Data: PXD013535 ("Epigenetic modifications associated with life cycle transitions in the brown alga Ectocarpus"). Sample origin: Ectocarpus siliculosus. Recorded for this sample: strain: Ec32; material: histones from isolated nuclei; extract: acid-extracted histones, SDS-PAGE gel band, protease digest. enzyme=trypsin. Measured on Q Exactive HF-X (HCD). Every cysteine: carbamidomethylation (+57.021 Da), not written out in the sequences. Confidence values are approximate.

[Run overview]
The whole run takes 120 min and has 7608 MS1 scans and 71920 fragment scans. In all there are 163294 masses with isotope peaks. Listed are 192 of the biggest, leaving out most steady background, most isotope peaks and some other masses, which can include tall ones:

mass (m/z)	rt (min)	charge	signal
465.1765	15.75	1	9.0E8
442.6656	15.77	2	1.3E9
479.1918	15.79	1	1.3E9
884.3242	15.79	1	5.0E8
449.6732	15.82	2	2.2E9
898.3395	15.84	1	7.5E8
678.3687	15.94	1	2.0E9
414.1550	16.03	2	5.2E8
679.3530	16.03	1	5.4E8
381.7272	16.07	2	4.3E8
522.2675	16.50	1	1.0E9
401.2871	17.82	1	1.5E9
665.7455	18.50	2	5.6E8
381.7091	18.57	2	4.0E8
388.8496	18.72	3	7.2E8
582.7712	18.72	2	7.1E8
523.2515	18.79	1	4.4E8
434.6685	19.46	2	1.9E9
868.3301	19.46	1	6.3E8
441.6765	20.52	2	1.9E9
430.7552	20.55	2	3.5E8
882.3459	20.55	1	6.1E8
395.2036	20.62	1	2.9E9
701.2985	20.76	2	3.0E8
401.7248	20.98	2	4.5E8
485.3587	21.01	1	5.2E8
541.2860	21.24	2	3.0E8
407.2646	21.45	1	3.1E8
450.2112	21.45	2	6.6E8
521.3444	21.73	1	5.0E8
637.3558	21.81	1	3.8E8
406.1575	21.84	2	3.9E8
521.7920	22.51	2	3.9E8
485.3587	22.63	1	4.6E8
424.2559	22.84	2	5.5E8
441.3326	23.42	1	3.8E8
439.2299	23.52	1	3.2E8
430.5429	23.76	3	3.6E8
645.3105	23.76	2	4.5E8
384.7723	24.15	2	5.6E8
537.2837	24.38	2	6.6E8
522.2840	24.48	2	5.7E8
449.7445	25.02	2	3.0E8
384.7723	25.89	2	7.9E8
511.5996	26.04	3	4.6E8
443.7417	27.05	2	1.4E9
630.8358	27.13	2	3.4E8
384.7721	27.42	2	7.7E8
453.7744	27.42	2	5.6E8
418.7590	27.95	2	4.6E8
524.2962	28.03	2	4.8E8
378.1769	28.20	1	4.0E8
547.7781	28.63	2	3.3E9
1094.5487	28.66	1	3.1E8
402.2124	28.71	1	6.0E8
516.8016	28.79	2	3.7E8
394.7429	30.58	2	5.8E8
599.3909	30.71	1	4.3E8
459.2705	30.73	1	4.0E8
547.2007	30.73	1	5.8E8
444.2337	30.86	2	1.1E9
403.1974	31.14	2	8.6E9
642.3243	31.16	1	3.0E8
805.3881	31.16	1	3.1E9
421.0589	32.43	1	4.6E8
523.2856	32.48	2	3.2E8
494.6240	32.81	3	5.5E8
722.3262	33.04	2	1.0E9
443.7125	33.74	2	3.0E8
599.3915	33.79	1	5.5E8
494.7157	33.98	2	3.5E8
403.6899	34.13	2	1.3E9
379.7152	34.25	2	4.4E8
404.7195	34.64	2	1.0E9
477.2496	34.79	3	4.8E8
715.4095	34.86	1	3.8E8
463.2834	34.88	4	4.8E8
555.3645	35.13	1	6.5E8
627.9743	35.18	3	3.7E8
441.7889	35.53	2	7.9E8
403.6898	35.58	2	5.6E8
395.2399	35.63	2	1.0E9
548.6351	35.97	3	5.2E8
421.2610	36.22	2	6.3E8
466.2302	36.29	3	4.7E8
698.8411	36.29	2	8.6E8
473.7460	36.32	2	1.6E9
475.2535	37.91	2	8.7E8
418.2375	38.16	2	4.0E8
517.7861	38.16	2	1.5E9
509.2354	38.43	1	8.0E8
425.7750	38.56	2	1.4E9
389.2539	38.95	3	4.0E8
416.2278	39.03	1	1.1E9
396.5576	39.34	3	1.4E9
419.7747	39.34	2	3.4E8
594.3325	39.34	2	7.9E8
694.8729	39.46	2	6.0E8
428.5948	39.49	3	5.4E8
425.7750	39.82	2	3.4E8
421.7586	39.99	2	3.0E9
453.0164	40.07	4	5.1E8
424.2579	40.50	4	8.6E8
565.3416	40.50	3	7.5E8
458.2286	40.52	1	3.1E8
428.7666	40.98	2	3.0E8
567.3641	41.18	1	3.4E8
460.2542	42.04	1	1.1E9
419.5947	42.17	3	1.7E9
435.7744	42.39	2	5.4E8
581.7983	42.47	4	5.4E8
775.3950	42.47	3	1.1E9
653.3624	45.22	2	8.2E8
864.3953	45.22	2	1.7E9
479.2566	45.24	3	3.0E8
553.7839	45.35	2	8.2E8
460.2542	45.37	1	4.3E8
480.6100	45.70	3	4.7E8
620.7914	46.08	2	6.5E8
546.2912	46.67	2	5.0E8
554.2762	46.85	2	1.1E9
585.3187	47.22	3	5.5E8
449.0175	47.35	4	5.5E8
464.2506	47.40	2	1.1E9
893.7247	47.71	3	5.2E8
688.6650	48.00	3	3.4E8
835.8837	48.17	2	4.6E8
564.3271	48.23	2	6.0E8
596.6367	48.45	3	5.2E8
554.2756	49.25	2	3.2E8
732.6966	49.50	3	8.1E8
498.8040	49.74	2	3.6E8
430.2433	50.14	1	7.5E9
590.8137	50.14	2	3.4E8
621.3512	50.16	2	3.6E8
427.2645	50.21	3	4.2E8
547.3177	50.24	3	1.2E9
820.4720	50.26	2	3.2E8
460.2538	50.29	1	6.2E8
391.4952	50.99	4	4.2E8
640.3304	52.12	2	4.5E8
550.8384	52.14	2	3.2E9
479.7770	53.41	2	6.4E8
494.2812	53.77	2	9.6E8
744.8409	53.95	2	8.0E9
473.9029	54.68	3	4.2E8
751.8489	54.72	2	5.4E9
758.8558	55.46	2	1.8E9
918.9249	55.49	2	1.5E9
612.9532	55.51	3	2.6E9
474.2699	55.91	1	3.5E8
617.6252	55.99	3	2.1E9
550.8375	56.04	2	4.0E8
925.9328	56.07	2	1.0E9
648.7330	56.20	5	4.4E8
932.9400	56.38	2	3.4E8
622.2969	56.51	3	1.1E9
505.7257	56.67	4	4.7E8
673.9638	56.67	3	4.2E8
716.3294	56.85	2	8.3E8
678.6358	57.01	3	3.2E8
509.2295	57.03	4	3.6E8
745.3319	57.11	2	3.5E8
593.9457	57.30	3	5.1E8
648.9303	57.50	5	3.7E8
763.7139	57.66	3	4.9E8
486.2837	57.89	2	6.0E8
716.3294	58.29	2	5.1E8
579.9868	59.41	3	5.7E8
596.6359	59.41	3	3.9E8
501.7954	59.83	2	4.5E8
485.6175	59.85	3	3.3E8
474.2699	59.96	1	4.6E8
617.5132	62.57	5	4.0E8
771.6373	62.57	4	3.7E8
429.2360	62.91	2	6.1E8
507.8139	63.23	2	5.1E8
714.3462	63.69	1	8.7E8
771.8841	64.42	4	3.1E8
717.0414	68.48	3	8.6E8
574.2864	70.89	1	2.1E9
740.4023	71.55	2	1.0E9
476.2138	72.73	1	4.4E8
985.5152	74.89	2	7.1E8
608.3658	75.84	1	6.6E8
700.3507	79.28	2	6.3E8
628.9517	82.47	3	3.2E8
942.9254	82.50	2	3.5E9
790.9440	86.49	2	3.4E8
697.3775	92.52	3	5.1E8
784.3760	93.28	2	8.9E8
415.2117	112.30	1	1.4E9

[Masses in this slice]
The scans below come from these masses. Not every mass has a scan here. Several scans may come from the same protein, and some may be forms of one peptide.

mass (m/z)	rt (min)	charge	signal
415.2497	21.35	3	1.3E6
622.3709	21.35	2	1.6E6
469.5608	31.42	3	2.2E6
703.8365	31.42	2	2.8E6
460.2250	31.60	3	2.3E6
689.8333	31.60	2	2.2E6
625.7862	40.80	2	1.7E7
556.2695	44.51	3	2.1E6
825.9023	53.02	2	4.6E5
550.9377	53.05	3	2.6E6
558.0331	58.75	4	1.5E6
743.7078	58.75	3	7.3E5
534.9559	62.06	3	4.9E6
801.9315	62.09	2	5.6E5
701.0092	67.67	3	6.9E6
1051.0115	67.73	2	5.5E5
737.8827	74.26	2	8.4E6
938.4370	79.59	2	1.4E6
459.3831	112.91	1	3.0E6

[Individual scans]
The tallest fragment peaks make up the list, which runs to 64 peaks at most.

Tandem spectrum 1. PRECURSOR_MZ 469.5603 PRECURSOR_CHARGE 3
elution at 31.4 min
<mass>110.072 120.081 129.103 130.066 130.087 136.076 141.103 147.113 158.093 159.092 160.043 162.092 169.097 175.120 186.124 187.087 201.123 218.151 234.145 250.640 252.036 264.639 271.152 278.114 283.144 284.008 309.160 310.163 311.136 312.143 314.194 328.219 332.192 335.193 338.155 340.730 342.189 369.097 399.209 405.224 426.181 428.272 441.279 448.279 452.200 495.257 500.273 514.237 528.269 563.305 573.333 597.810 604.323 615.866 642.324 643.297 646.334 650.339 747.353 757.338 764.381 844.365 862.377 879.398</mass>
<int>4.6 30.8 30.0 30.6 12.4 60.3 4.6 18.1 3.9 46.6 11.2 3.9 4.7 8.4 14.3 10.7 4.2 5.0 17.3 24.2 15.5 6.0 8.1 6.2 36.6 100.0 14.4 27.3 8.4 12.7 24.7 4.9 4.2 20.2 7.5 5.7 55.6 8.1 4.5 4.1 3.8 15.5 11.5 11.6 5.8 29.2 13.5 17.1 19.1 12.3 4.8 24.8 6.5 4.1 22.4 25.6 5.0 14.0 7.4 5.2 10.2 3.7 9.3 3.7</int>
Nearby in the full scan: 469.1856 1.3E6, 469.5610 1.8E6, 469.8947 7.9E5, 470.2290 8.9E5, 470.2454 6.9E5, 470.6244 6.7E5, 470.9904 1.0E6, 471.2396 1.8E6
Fragment assignments: 147.113 is y1 +K, 234.145 is y2 +S, 335.193 is y3 +T, 448.279 is y4 +L, 563.305 is y5 +D, 650.339 is y6 +S, 764.381 is y7 +N, 271.152 is b3 +RGG, 342.189 is b4 +A, 528.269 is b5 +W, 264.639 is b5 2+, 643.297 is b6 +D, 757.338 is b7 +N, 844.365 is b8 +S, 129.103 is y1-H2O, 130.087 is y1-NH3, 747.353 is y7-NH3, 862.377 is y8-NH3, 314.194 is a4, 500.273 is a5
Peptide candidates:
#1 RGGAWDNSDLTSK: confident
Protein: MRPL25 domain-containing protein (Esi_0058_0050, D7G4S4)

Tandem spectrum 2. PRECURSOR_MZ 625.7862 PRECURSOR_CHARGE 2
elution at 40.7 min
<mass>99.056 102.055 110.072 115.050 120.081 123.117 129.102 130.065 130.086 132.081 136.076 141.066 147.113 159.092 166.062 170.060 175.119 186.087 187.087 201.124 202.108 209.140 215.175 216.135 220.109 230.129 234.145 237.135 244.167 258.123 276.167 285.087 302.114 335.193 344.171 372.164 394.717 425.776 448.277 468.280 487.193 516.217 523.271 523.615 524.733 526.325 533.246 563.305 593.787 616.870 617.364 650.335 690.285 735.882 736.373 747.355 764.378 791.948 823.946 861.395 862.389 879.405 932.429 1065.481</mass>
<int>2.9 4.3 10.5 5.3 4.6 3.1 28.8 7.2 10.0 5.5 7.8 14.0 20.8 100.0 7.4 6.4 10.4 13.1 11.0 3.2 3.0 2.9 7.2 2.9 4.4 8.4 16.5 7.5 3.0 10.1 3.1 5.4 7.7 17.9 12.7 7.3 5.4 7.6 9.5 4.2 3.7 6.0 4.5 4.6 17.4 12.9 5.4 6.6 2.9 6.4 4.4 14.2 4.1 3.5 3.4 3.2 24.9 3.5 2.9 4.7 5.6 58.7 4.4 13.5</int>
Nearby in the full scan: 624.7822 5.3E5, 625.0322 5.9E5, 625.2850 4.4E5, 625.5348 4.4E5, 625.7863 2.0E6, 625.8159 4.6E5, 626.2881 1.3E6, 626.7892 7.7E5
Relative to scan 1, this peptide measures about 156.10 Da lighter. Recurring here: scan 1's y1, y2, y3, y4, y5, y6 and y7. Shifted by that mass: that scan's b3 to 115.050 (b2 here), b4 to 186.087 (b3 here), b5 to 372.164 (b4 here), b6 to 487.193 (b5 here).
Fragment assignments: 147.113 is y1 +K, 234.145 is y2 +S, 335.193 is y3 +T, 448.277 is y4 +L, 563.305 is y5 +D, 650.335 is y6 +S, 764.378 is y7 +N, 879.405 is y8 +D, 1065.481 is y9 +W, 533.246 is y9 2+, 115.050 is b2 +GG, 186.087 is b3 +A, 372.164 is b4 +W, 487.193 is b5 +D, 129.102 is y1-H2O, 130.086 is y1-NH3, 216.135 is y2-H2O, 747.355 is y7-NH3, 861.395 is y8-H2O, 524.733 is y9-NH3 2+, 344.171 is a4, 230.129 is AW-CO internal, 258.123 is AW internal, 302.114 is WD internal, 159.092 is immonium W
Peptide candidates:
#1 GGAWDNSDLTSK: confident
Protein: MRPL25 domain-containing protein (Esi_0058_0050, D7G4S4)

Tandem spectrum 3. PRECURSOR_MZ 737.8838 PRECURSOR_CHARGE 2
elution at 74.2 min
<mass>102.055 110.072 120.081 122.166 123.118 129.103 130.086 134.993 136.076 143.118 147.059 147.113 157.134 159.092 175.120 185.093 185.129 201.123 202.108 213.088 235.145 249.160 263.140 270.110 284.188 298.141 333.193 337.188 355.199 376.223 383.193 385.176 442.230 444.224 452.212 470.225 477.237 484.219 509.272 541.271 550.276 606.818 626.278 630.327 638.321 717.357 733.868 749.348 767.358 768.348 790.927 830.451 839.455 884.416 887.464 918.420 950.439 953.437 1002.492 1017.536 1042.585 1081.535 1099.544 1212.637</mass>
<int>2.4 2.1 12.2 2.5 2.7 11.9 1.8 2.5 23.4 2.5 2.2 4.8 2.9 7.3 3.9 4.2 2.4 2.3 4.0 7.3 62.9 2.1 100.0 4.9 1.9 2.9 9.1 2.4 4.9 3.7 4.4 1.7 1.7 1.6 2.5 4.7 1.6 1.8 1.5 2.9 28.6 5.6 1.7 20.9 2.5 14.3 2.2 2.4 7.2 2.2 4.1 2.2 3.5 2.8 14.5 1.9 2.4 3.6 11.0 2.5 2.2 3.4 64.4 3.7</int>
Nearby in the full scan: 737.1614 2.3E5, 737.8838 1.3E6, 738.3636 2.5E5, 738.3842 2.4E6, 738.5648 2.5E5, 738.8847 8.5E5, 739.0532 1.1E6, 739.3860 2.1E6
Fragment assignments: 147.113 is y1 +K, 333.193 is y2 +W, 630.327 is y5 +PAE, 717.357 is y6 +S, 830.451 is y7 +L, 887.464 is y8 +G, 1002.492 is y9 +D, 1099.544 is y10 +P, 550.276 is y10 2+, 1212.637 is y11 +I, 606.818 is y11 2+, 263.140 is b2 +VY, 376.223 is b3 +I, 129.103 is y1-H2O, 130.086 is y1-NH3, 444.224 is y3-H2O, 1081.535 is y10-H2O, 541.271 is y10-H2O 2+, 235.145 is a2, 185.093 is SP internal, 201.123 is LS internal, 213.088 is PD internal, 270.110 is PDG internal, 298.141 is PAE internal, 355.199 is GLSP internal, 383.193 is IPDG internal, 470.225 is PDGLS internal, 484.219 is PAEW internal, 102.055 is immonium E, 136.076 is immonium Y, 159.092 is immonium W
Peptide candidates:
#1 VYIPDGLSPAEWK: confident
Protein: MRPL25 domain-containing protein (Esi_0058_0050, D7G4S4)

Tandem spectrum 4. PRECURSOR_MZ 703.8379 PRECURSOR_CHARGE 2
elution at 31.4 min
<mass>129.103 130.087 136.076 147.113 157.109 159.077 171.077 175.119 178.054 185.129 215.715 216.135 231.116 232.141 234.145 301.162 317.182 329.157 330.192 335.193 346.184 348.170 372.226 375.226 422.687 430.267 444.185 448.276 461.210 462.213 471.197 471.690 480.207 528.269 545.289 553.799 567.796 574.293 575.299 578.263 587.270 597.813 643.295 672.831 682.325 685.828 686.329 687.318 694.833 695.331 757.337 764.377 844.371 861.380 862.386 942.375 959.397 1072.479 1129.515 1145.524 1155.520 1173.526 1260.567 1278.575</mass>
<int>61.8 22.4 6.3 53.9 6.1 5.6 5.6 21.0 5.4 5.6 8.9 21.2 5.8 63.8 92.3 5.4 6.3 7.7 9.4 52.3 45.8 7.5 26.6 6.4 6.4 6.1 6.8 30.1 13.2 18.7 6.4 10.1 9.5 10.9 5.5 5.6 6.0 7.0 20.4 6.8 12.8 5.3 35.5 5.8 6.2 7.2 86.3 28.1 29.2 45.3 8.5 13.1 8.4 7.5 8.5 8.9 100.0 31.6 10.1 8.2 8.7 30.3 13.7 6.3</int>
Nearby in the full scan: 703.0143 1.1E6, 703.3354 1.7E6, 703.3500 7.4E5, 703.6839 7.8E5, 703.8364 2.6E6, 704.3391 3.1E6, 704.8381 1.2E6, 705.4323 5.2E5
The same neutral mass as scan 1, at another charge and at about the same time. Shared peaks include that scan's b6, b7, b8, y1, y2, y3, y4 and y7.
Fragment assignments: 147.113 is y1 +K, 234.145 is y2 +S, 335.193 is y3 +T, 448.276 is y4 +L, 764.377 is y7 +NSD, 528.269 is b5, 643.295 is b6 +D, 757.337 is b7 +N, 844.371 is b8 +S, 422.687 is b8 2+, 959.397 is b9 +D, 480.207 is b9 2+, 1072.479 is b10 +L, 1173.526 is b11 +T, 587.270 is b11 2+, 1260.567 is b12 +S, 129.103 is y1-H2O, 130.087 is y1-NH3, 216.135 is y2-H2O, 317.182 is y3-H2O, 430.267 is y4-H2O, 545.289 is y5-H2O, 862.386 is y8-NH3, 942.375 is b9-NH3, 471.197 is b9-H2O 2+, 471.690 is b9-NH3 2+, 1155.520 is b11-H2O, 578.263 is b11-H2O 2+, 694.833 is precursor-H2O 2+, 695.331 is precursor-NH3 2+
Peptide candidates:
#1 RGGAWDNSDLTSK: confident
Protein: MRPL25 domain-containing protein (Esi_0058_0050, D7G4S4)

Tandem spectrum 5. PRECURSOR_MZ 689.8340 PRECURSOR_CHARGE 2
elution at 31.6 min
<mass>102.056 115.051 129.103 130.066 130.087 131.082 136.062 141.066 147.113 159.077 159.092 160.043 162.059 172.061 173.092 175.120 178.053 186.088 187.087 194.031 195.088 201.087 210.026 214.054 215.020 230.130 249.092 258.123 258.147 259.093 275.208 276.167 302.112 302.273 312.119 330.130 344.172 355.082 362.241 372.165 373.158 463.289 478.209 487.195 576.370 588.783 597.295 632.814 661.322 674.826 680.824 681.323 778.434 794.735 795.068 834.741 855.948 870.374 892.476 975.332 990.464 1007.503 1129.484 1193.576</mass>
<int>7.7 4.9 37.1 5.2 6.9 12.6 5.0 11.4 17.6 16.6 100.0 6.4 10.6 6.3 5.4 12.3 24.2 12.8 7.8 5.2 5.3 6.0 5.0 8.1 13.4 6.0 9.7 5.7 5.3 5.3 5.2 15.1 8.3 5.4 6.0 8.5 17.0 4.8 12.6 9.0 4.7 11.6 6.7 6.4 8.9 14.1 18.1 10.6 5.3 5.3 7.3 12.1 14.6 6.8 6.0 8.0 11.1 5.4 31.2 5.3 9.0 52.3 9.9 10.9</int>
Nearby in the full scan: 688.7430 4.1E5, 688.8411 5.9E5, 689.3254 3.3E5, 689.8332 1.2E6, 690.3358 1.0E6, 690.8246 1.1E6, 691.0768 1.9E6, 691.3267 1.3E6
Against scan 2, this peptide measures about 128.10 Da heavier. The peaks in common include that scan's b2, b3, b4, b5 and y1. Shifted by that mass: scan 2's y2 to 362.241 (y3 here), y3 to 463.289 (y4 here), y4 to 576.370 (y5 here), y6 to 778.434 (y7 here), y7 to 892.476 (y8 here).
Fragment assignments: 147.113 is y1 +K, 275.208 is y2 +K, 362.241 is y3 +S, 463.289 is y4 +T, 576.370 is y5 +L, 778.434 is y7 +SD, 892.476 is y8 +N, 1007.503 is y9 +D, 1193.576 is y10 +W, 597.295 is y10 2+, 632.814 is y11 2+ +A, 661.322 is y12 2+ +G, 115.051 is b2 +GG, 186.088 is b3 +A, 372.165 is b4 +W, 487.195 is b5 +D, 129.103 is y1-H2O, 130.087 is y1-NH3, 588.783 is y10-NH3 2+, 344.172 is a4, 680.824 is precursor-H2O 2+, 681.323 is precursor-NH3 2+, 230.130 is AW-CO internal, 258.123 is AW internal, 302.112 is WD internal, 159.092 is immonium W
Peptide candidates:
#1 GGAWDNSDLTSKK: confident
Protein: MRPL25 domain-containing protein (Esi_0058_0050, D7G4S4)

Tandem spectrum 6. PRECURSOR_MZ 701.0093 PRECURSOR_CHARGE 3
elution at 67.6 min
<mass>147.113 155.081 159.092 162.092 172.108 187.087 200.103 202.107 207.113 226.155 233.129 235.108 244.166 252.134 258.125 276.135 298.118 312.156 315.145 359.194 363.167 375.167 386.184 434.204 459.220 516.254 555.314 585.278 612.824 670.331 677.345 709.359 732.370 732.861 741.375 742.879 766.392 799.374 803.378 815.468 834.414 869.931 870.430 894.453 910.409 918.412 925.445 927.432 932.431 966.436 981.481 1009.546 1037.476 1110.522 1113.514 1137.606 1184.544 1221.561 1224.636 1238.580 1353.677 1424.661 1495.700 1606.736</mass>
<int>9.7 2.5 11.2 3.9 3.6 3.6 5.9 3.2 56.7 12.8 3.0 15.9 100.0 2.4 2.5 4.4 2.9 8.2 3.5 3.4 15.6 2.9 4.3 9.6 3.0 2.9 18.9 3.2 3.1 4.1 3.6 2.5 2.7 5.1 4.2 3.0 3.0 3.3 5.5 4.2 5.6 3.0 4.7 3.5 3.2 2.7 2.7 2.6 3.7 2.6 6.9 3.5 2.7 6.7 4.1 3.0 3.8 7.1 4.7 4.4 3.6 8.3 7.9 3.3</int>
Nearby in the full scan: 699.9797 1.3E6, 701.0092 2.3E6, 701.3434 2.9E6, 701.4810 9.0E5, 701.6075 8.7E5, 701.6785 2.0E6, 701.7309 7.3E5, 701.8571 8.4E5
Fragment assignments: 147.113 is y1 +K, 244.166 is y2 +P, 359.194 is y3 +D, 555.314 is y5 +PV, 815.468 is y7 +LF, 1009.546 is y9 +GH, 1137.606 is y11 +GA, 1224.636 is y12 +S, 612.824 is y12 2+, 1353.677 is y13 +E, 677.345 is y13 2+, 741.375 is y14 2+ +Q, 834.414 is y15 2+ +W, 869.931 is y16 2+ +A, 235.108 is b2 +SF, 363.167 is b3 +Q, 434.204 is b4 +A, 226.155 is y2-H2O, 732.370 is y14-H2O 2+, 732.861 is y14-NH3 2+, 925.445 is y17-NH3 2+, 207.113 is a2, 172.108 is QA-CO internal, 200.103 is QA internal, 258.125 is AW internal, 276.135 is FQ internal, 312.156 is PVD internal, 315.145 is WQ internal, 386.184 is QAW internal, 159.092 is immonium W, 870.430 is y16 2+ 13C
Peptide candidates:
#1 SFQAWQESGAGHLFPVDPK: confident
Protein: MRPL25 domain-containing protein (Esi_0058_0050, D7G4S4)

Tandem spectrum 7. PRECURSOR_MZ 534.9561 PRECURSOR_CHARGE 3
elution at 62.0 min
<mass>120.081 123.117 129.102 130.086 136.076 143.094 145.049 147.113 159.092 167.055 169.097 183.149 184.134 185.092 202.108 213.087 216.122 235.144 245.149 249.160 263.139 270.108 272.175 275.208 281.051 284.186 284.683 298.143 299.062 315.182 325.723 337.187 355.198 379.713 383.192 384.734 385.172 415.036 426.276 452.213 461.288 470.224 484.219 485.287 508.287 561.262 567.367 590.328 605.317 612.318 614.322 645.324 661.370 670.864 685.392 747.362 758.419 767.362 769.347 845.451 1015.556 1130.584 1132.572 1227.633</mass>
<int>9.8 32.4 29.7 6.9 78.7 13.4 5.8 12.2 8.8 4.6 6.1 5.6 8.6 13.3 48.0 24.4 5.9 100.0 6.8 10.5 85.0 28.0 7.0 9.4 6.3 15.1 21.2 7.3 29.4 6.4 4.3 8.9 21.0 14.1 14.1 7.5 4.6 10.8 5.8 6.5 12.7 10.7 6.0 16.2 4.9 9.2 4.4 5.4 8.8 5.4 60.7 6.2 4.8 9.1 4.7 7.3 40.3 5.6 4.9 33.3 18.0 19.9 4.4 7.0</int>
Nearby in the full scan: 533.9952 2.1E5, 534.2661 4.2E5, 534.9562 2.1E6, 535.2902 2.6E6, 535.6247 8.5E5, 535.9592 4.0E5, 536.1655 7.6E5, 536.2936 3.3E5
Compared with scan 3, this peptide measures about 128.09 Da heavier. The peaks in common include that scan's b2 and y1. Moved by the same mass, divided by the ion's charge: scan 3's y2 to 461.288 (y3 here), y8 to 1015.556 (y9 here), y9 to 1130.584 (y10 here), y10 to 1227.633 (y11 here), y10 2+ to 614.322 (y11 2+ here).
Fragment assignments: 147.113 is y1 +K, 275.208 is y2 +K, 461.288 is y3 +W, 590.328 is y4 +E, 661.370 is y5 +A, 379.713 is y6 2+ +P, 1015.556 is y9 +GLS, 508.287 is y9 2+, 1130.584 is y10 +D, 1227.633 is y11 +P, 614.322 is y11 2+, 670.864 is y12 2+ +I, 263.139 is b2 +VY, 645.324 is b6, 129.102 is y1-H2O, 130.086 is y1-NH3, 605.317 is y11-H2O 2+, 235.144 is a2, 169.097 is PA internal, 185.092 is SP internal, 213.087 is PD internal, 270.108 is PDG internal, 315.182 is WK internal, 355.198 is GLSP internal, 383.192 is IPDG internal, 385.172 is SPAE internal, 470.224 is PDGLS internal, 484.219 is PAEW internal, 612.318 is PAEWK internal, 136.076 is immonium Y, 159.092 is immonium W
Peptide candidates:
#1 VYIPDGLSPAEWKK: confident
Protein: MRPL25 domain-containing protein (Esi_0058_0050, D7G4S4)

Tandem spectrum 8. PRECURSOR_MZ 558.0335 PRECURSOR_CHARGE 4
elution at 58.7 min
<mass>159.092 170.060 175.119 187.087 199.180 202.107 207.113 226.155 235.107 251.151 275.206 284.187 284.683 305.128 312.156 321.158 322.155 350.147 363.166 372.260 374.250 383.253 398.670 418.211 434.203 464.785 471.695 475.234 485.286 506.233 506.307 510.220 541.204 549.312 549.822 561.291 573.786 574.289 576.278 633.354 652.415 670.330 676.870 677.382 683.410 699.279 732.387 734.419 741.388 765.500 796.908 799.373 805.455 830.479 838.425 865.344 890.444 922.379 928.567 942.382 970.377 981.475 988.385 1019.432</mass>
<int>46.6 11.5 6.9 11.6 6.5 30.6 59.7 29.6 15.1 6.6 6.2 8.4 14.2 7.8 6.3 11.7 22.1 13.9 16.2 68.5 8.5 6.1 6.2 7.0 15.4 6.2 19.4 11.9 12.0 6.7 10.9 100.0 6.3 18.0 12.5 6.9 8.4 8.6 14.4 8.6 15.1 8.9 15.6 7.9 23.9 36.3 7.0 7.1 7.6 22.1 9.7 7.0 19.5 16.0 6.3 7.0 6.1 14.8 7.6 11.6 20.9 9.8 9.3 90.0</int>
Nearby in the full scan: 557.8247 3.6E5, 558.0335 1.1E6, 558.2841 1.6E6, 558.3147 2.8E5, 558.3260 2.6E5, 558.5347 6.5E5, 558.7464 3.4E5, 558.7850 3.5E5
Compared with scan 6, the neutral mass is about 128.10 Da heavier. The peaks in common include scan 6's b2, b3 and b4. Moved by the same mass, divided by the ion's charge: scan 6's y1 to 275.206 (y2 here), y2 to 372.260 (y3 here), y5 to 683.410 (y6 here), y12 2+ to 676.870 (y13 2+ here), y13 2+ to 741.388 (y14 2+ here).
Fragment assignments: 275.206 is y2 +KK, 372.260 is y3 +P, 683.410 is y6 +PVD, 830.479 is y7 +F, 633.354 is y12 2+, 676.870 is y13 2+ +S, 741.388 is y14 2+ +E, 235.107 is b2 +SF, 363.166 is b3 +Q, 434.203 is b4 +A, 732.387 is y14-H2O 2+, 796.908 is y15-NH3 2+, 207.113 is a2, 312.156 is PVD internal, 159.092 is immonium W
Peptide candidates:
#1 SFQAWQESGAGHLFPVDPKK: confident
Protein: MRPL25 domain-containing protein (Esi_0058_0050, D7G4S4)

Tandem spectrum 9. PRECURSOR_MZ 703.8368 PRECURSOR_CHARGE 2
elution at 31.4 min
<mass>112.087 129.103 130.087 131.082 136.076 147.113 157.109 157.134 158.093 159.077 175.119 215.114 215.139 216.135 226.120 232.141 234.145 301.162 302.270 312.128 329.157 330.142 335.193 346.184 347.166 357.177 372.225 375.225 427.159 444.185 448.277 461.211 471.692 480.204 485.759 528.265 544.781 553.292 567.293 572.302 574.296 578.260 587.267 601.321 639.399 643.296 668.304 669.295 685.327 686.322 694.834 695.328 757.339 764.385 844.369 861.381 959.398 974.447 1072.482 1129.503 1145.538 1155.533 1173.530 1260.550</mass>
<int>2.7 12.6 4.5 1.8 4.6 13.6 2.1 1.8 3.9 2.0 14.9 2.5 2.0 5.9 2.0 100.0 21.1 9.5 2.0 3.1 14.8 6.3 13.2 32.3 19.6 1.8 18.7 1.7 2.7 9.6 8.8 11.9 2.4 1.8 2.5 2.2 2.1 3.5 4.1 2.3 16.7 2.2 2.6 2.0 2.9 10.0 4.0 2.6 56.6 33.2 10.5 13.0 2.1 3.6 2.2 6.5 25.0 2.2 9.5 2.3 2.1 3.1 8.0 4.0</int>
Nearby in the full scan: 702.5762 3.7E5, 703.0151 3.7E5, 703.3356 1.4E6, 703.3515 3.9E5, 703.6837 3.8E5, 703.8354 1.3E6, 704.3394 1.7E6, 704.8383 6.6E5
The same neutral mass as scan 1, at another charge and at about the same time. Shared peaks include scan 1's b6, b7, b8, y1, y2, y3, y4 and y7.
Fragment assignments: 147.113 is y1 +K, 234.145 is y2 +S, 335.193 is y3 +T, 448.277 is y4 +L, 764.385 is y7 +NSD, 528.265 is b5, 643.296 is b6 +D, 757.339 is b7 +N, 844.369 is b8 +S, 959.398 is b9 +D, 480.204 is b9 2+, 1072.482 is b10 +L, 1173.530 is b11 +T, 587.267 is b11 2+, 129.103 is y1-H2O, 130.087 is y1-NH3, 216.135 is y2-H2O, 471.692 is b9-NH3 2+, 578.260 is b11-H2O 2+, 1145.538 is a11, 694.834 is precursor-H2O 2+, 695.328 is precursor-NH3 2+, 112.087 is immonium R-NH3
Peptide candidates:
#1 RGGAWDNSDLTSK: confident
Protein: MRPL25 domain-containing protein (Esi_0058_0050, D7G4S4)

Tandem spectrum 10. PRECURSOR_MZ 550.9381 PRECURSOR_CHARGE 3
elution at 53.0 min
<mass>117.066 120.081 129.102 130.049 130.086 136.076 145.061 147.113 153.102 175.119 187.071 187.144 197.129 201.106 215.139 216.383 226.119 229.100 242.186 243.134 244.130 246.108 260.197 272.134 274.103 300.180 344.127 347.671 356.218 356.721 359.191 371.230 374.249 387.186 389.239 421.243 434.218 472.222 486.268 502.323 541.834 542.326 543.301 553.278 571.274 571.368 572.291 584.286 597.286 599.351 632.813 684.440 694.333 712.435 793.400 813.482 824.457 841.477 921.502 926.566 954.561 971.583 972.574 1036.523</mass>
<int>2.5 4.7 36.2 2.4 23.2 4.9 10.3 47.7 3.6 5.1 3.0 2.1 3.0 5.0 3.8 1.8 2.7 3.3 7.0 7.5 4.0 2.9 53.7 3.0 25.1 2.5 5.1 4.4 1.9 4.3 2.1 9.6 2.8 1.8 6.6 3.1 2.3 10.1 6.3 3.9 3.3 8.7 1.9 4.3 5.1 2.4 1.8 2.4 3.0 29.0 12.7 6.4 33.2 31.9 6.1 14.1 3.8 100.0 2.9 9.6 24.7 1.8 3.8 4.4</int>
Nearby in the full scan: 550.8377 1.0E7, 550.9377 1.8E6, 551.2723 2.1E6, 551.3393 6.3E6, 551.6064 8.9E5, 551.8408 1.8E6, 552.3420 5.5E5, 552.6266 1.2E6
Fragment assignments: 175.119 is y1 +R, 434.218 is y3 +MQ, 597.286 is y4 +Y, 694.333 is y5 +P, 347.671 is y5 2+, 793.400 is y6 +V, 921.502 is y7 +K, 1036.523 is y8 +D, 584.286 is y9 2+ +M, 632.813 is y10 2+ +P, 145.061 is b2 +SG, 274.103 is b3 +E, 387.186 is b4 +I, 117.066 is a2, 246.108 is a3, 359.191 is a4, 136.076 is immonium Y
Peptide candidates:
#1 SGEIPMDKVPYMQR: confident
Protein: MRPL25 domain-containing protein (Esi_0058_0050, D7G4S4)
Likely co-fragmented peptide: RDTLLLELK (2+), giving 147.113 is y1, 260.197 is y2, 272.134 is b2, 389.239 is y3, 486.268 is b4, 502.323 is y4, 599.351 is b5, 712.435 is b6, 841.477 is b7, 954.561 is b8

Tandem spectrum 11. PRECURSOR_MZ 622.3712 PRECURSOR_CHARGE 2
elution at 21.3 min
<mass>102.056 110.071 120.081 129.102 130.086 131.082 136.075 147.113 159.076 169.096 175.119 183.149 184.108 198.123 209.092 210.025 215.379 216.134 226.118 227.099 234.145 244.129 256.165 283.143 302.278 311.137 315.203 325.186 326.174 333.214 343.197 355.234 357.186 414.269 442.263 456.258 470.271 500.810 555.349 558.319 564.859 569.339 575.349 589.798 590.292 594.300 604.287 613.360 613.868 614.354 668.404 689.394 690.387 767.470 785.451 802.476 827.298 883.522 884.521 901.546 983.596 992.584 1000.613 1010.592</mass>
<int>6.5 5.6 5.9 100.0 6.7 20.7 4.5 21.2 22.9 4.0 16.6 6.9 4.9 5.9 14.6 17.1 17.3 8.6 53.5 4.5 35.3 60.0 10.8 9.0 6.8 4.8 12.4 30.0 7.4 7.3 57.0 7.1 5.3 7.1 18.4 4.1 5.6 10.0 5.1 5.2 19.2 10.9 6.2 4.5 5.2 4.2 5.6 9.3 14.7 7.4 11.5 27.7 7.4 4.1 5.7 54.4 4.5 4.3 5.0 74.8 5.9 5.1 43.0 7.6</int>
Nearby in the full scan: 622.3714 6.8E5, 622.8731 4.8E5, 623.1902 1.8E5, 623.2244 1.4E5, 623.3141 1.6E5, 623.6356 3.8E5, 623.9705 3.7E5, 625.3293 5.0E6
Fragment assignments: 147.113 is y1 +K, 234.145 is y2 +S, 333.214 is y3 +V, 575.349 is y5 +NK, 689.394 is y6 +N, 802.476 is y7 +L, 901.546 is y8 +V, 1000.613 is y9 +V, 500.810 is y9 2+, 564.859 is y10 2+ +K, 244.129 is b2 +DK, 343.197 is b3 +V, 442.263 is b4 +V, 555.349 is b5 +L, 1010.592 is b9, 129.102 is y1-H2O, 130.086 is y1-NH3, 558.319 is y5-NH3, 785.451 is y7-NH3, 884.521 is y8-NH3, 983.596 is y9-NH3, 226.118 is b2-H2O, 227.099 is b2-NH3, 325.186 is b3-H2O, 326.174 is b3-NH3, 992.584 is b9-H2O, 216.134 is a2, 315.203 is a3, 414.269 is a4, 613.360 is precursor-H2O 2+, 357.186 is NNK internal, 456.258 is NNKV internal, 470.271 is LNNK internal
Peptide candidates:
#1 DKVVLNNKVSK: confident
Protein: MRPL25 domain-containing protein (Esi_0058_0050, D7G4S4)

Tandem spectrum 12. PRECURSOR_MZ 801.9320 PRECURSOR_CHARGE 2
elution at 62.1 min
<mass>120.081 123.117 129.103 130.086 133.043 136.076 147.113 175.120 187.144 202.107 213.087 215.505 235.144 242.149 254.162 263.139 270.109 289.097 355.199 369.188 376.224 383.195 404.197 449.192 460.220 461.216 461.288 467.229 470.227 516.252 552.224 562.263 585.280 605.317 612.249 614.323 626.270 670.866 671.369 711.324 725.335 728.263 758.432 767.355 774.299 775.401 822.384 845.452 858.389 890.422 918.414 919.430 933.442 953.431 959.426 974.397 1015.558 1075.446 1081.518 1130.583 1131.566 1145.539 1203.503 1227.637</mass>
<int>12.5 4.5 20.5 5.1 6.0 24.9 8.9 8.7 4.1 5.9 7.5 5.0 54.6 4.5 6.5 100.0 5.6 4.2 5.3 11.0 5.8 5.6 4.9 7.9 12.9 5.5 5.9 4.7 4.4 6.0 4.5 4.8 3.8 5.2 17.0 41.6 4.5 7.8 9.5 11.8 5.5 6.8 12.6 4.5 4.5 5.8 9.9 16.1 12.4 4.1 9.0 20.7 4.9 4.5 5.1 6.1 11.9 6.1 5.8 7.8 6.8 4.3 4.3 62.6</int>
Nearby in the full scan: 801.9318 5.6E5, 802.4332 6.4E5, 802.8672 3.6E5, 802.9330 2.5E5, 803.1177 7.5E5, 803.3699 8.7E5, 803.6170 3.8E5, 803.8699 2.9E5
The same neutral mass as scan 7, in a different charge state and at about the same time. The peaks in common include that scan's b2, y1, y3, y9, y10, y11, y11 2+ and y12 2+.
Fragment assignments: 147.113 is y1 +K, 461.288 is y3 +WK, 1015.558 is y9, 1130.583 is y10 +D, 1227.637 is y11 +P, 614.323 is y11 2+, 670.866 is y12 2+ +I, 263.139 is b2 +VY, 376.224 is b3 +I, 129.103 is y1-H2O, 130.086 is y1-NH3, 605.317 is y11-H2O 2+, 235.144 is a2, 213.087 is PD internal, 270.109 is PDG internal, 355.199 is GLSP internal, 383.195 is IPDG internal, 470.227 is PDGLS internal, 136.076 is immonium Y, 671.369 is y12 2+ 13C
Peptide candidates:
#1 VYIPDGLSPAEWKK: confident
Protein: MRPL25 domain-containing protein (Esi_0058_0050, D7G4S4)

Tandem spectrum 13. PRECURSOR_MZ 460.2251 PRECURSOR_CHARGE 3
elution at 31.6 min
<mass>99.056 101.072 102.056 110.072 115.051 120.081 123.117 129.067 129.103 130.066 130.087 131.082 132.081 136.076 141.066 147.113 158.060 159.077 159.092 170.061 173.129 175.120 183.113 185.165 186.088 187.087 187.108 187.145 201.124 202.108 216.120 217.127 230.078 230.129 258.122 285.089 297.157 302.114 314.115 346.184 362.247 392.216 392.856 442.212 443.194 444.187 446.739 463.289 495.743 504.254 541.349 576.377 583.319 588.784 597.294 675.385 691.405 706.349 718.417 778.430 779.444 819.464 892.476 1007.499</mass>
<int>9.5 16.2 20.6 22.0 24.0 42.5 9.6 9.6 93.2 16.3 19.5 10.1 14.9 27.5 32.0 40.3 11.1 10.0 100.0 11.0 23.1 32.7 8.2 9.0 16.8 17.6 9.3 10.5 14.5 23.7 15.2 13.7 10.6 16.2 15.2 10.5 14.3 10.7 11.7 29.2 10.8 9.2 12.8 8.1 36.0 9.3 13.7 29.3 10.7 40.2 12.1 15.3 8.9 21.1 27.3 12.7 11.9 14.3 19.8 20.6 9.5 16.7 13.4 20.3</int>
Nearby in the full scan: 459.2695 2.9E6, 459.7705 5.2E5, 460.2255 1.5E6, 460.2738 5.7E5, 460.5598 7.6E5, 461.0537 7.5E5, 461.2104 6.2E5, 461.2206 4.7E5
Same neutral mass as scan 5, in a different charge state and at about the same time. Recurring here: that scan's y1, y3, y4, y5, y7, y8, y9 and y10 2+.
Fragment assignments: 147.113 is y1 +K, 362.247 is y3 +SK, 463.289 is y4 +T, 576.377 is y5 +L, 691.405 is y6 +D, 778.430 is y7 +S, 892.476 is y8 +N, 446.739 is y8 2+, 1007.499 is y9 +D, 504.254 is y9 2+, 597.294 is y10 2+ +W, 115.051 is b2 +GG, 186.088 is b3 +A, 129.103 is y1-H2O, 130.087 is y1-NH3, 495.743 is y9-NH3 2+, 588.784 is y10-NH3 2+, 159.092 is immonium W
Peptide candidates:
#1 GGAWDNSDLTSKK: confident
Protein: MRPL25 domain-containing protein (Esi_0058_0050, D7G4S4)

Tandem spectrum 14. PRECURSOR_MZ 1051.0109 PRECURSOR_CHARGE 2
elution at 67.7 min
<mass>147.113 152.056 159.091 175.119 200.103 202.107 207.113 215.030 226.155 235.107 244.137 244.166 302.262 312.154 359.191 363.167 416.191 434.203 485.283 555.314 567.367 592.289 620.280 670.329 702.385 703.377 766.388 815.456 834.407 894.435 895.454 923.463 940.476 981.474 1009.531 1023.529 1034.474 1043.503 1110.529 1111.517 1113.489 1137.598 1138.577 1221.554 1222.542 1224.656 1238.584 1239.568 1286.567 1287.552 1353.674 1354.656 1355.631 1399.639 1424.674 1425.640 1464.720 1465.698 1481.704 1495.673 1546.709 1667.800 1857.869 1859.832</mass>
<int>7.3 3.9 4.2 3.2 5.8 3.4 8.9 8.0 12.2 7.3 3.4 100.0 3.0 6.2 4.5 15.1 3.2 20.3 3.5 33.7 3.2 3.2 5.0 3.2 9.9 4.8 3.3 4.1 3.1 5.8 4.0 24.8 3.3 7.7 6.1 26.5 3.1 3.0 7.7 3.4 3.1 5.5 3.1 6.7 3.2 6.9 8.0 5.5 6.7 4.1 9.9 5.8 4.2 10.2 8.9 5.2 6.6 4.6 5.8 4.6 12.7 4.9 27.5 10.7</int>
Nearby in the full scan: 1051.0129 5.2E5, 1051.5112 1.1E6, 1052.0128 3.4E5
Same neutral mass as scan 6, in a different charge state and at about the same time. Shared peaks include scan 6's y3, y5, y7, y9, y11, y12, y13 and y15 2+.
Fragment assignments: 147.113 is y1 +K, 244.166 is y2 +P, 359.191 is y3 +D, 555.314 is y5 +PV, 702.385 is y6 +F, 815.456 is y7 +L, 1009.531 is y9 +GH, 1137.598 is y11 +GA, 1224.656 is y12 +S, 1353.674 is y13 +E, 1667.800 is y15 +WQ, 834.407 is y15 2+, 235.107 is b2 +SF, 363.167 is b3 +Q, 434.203 is b4 +A, 620.280 is b5 +W, 1286.567 is b12, 1399.639 is b13 +L, 1546.709 is b14 +F, 1857.869 is b17 +PVD, 226.155 is y2-H2O, 1464.720 is y14-NH3, 416.191 is b4-H2O, 207.113 is a2, 592.289 is a5, 200.103 is QA internal, 312.154 is PVD internal, 159.091 is immonium W
Peptide candidates:
#1 SFQAWQESGAGHLFPVDPK: confident
Protein: MRPL25 domain-containing protein (Esi_0058_0050, D7G4S4)

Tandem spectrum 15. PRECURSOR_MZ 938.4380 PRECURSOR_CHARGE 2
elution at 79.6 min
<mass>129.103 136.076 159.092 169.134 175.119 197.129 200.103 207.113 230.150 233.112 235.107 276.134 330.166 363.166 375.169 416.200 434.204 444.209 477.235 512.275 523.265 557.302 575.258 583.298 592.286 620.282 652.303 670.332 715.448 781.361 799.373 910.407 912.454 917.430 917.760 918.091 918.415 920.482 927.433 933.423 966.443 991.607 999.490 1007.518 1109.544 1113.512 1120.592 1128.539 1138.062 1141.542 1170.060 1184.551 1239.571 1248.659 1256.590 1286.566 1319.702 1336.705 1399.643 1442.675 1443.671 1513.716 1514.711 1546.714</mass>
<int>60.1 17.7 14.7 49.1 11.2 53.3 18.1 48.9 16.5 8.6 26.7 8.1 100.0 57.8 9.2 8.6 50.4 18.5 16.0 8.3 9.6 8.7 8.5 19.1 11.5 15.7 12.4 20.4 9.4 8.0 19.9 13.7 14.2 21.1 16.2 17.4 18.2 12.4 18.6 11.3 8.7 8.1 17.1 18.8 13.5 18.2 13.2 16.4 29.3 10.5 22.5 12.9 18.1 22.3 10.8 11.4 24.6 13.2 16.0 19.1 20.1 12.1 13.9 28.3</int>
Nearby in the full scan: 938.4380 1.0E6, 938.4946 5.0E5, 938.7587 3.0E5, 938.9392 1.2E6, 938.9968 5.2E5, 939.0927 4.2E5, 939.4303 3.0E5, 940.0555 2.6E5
Against scan 6, this peptide measures about 225.14 Da lighter. Shared peaks include that scan's b2, b3 and b4. Shifted by that mass: that scan's y5 to 330.166 (y3 here), y11 to 912.454 (y9 here), y12 to 999.490 (y10 here), y13 to 1128.539 (y11 here).
Fragment assignments: 233.112 is y2 +VD, 330.166 is y3 +P, 477.235 is y4 +F, 912.454 is y9, 999.490 is y10 +S, 1128.539 is y11 +E, 1256.590 is y12 +Q, 1442.675 is y13 +W, 1513.716 is y14 +A, 235.107 is b2 +SF, 363.166 is b3 +Q, 434.204 is b4 +A, 620.282 is b5 +W, 1286.566 is b12, 1399.643 is b13 +L, 1546.714 is b14 +F, 1239.571 is y12-NH3, 416.200 is b4-H2O, 207.113 is a2, 592.286 is a5, 159.092 is immonium W, 1443.671 is y13 13C, 1514.711 is y14 13C
Peptide candidates:
#1 SFQAWQESGAGHLFPVD: confident
Protein: MRPL25 domain-containing protein (Esi_0058_0050, D7G4S4)

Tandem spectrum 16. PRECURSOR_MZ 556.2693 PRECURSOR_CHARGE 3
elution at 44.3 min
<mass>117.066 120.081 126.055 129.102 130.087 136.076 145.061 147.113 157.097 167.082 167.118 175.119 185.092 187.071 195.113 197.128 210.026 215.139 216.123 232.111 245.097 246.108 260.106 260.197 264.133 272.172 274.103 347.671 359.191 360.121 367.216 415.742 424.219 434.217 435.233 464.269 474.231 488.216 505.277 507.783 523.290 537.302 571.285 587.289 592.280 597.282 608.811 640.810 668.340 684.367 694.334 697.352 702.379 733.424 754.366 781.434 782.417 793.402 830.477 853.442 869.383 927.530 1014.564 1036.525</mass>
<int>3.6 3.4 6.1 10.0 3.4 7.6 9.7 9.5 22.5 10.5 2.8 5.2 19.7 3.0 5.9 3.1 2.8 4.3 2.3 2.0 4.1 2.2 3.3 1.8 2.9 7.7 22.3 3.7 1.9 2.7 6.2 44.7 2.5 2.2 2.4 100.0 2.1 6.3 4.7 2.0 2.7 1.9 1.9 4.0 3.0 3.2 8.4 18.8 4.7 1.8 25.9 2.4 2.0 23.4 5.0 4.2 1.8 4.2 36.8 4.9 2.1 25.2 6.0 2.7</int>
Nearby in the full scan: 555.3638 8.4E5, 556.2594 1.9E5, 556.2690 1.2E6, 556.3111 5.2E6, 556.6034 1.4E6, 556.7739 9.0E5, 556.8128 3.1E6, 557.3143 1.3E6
Relative to scan 10, this peptide measures about 15.99 Da heavier. The peaks in common include scan 10's b3, y1, y3, y4, y5, y5 2+, y6 and y8. Moved by the same mass, divided by the ion's charge: that scan's y9 2+ to 592.280, y10 2+ to 640.810.
Fragment assignments: 175.119 is y1 +R, 434.217 is y3 +MQ, 597.282 is y4 +Y, 694.334 is y5 +P, 347.671 is y5 2+, 793.402 is y6 +V, 1036.525 is y8 +DK, 592.280 is y9 2+ +M(ox), 640.810 is y10 2+ +P, 697.352 is y11 2+ +I, 145.061 is b2 +SG, 274.103 is b3 +E, 608.811 is y10-CH4SO 2+, 117.066 is a2, 246.108 is a3, 360.121 is PM(ox)D internal, 488.216 is PM(ox)DK internal, 587.289 is PM(ox)DKV internal, 136.076 is immonium Y
Peptide candidates:
#1 SGEIPM(ox)DKVPYMQR: confident
Protein: MRPL25 domain-containing protein (Esi_0058_0050, D7G4S4)

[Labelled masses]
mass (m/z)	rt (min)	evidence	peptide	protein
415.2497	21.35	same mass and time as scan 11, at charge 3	DKVVLNNKVSK	MRPL25 domain-containing protein (D7G4S4)
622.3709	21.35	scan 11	DKVVLNNKVSK	MRPL25 domain-containing protein (D7G4S4)
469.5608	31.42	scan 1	RGGAWDNSDLTSK	MRPL25 domain-containing protein (D7G4S4)
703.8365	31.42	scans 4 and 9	RGGAWDNSDLTSK	MRPL25 domain-containing protein (D7G4S4)
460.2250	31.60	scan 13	GGAWDNSDLTSKK	MRPL25 domain-containing protein (D7G4S4)
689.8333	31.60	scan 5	GGAWDNSDLTSKK	MRPL25 domain-containing protein (D7G4S4)
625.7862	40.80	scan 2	GGAWDNSDLTSK	MRPL25 domain-containing protein (D7G4S4)
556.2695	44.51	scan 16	SGEIPM(ox)DKVPYMQR	MRPL25 domain-containing protein (D7G4S4)
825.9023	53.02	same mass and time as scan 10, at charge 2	SGEIPMDKVPYMQR	MRPL25 domain-containing protein (D7G4S4)
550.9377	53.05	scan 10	SGEIPMDKVPYMQR	MRPL25 domain-containing protein (D7G4S4)
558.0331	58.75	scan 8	SFQAWQESGAGHLFPVDPKK	MRPL25 domain-containing protein (D7G4S4)
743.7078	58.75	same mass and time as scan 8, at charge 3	SFQAWQESGAGHLFPVDPKK	MRPL25 domain-containing protein (D7G4S4)
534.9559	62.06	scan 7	VYIPDGLSPAEWKK	MRPL25 domain-containing protein (D7G4S4)
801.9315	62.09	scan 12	VYIPDGLSPAEWKK	MRPL25 domain-containing protein (D7G4S4)
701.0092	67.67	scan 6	SFQAWQESGAGHLFPVDPK	MRPL25 domain-containing protein (D7G4S4)
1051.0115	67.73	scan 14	SFQAWQESGAGHLFPVDPK	MRPL25 domain-containing protein (D7G4S4)
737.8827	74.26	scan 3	VYIPDGLSPAEWK	MRPL25 domain-containing protein (D7G4S4)
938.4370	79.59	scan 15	SFQAWQESGAGHLFPVD	MRPL25 domain-containing protein (D7G4S4)
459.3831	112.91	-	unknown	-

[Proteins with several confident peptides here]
- Scans 1, 2, 3, 4, 5, 6, 7, 8, 9, 10, 11, 12, 13, 14, 15 and 16: 10 peptides of MRPL25 domain-containing protein (Esi_0058_0050, D7G4S4). These scans cover residues 44-57, 81-100, 103-129 and 139-149 of its 255 residues.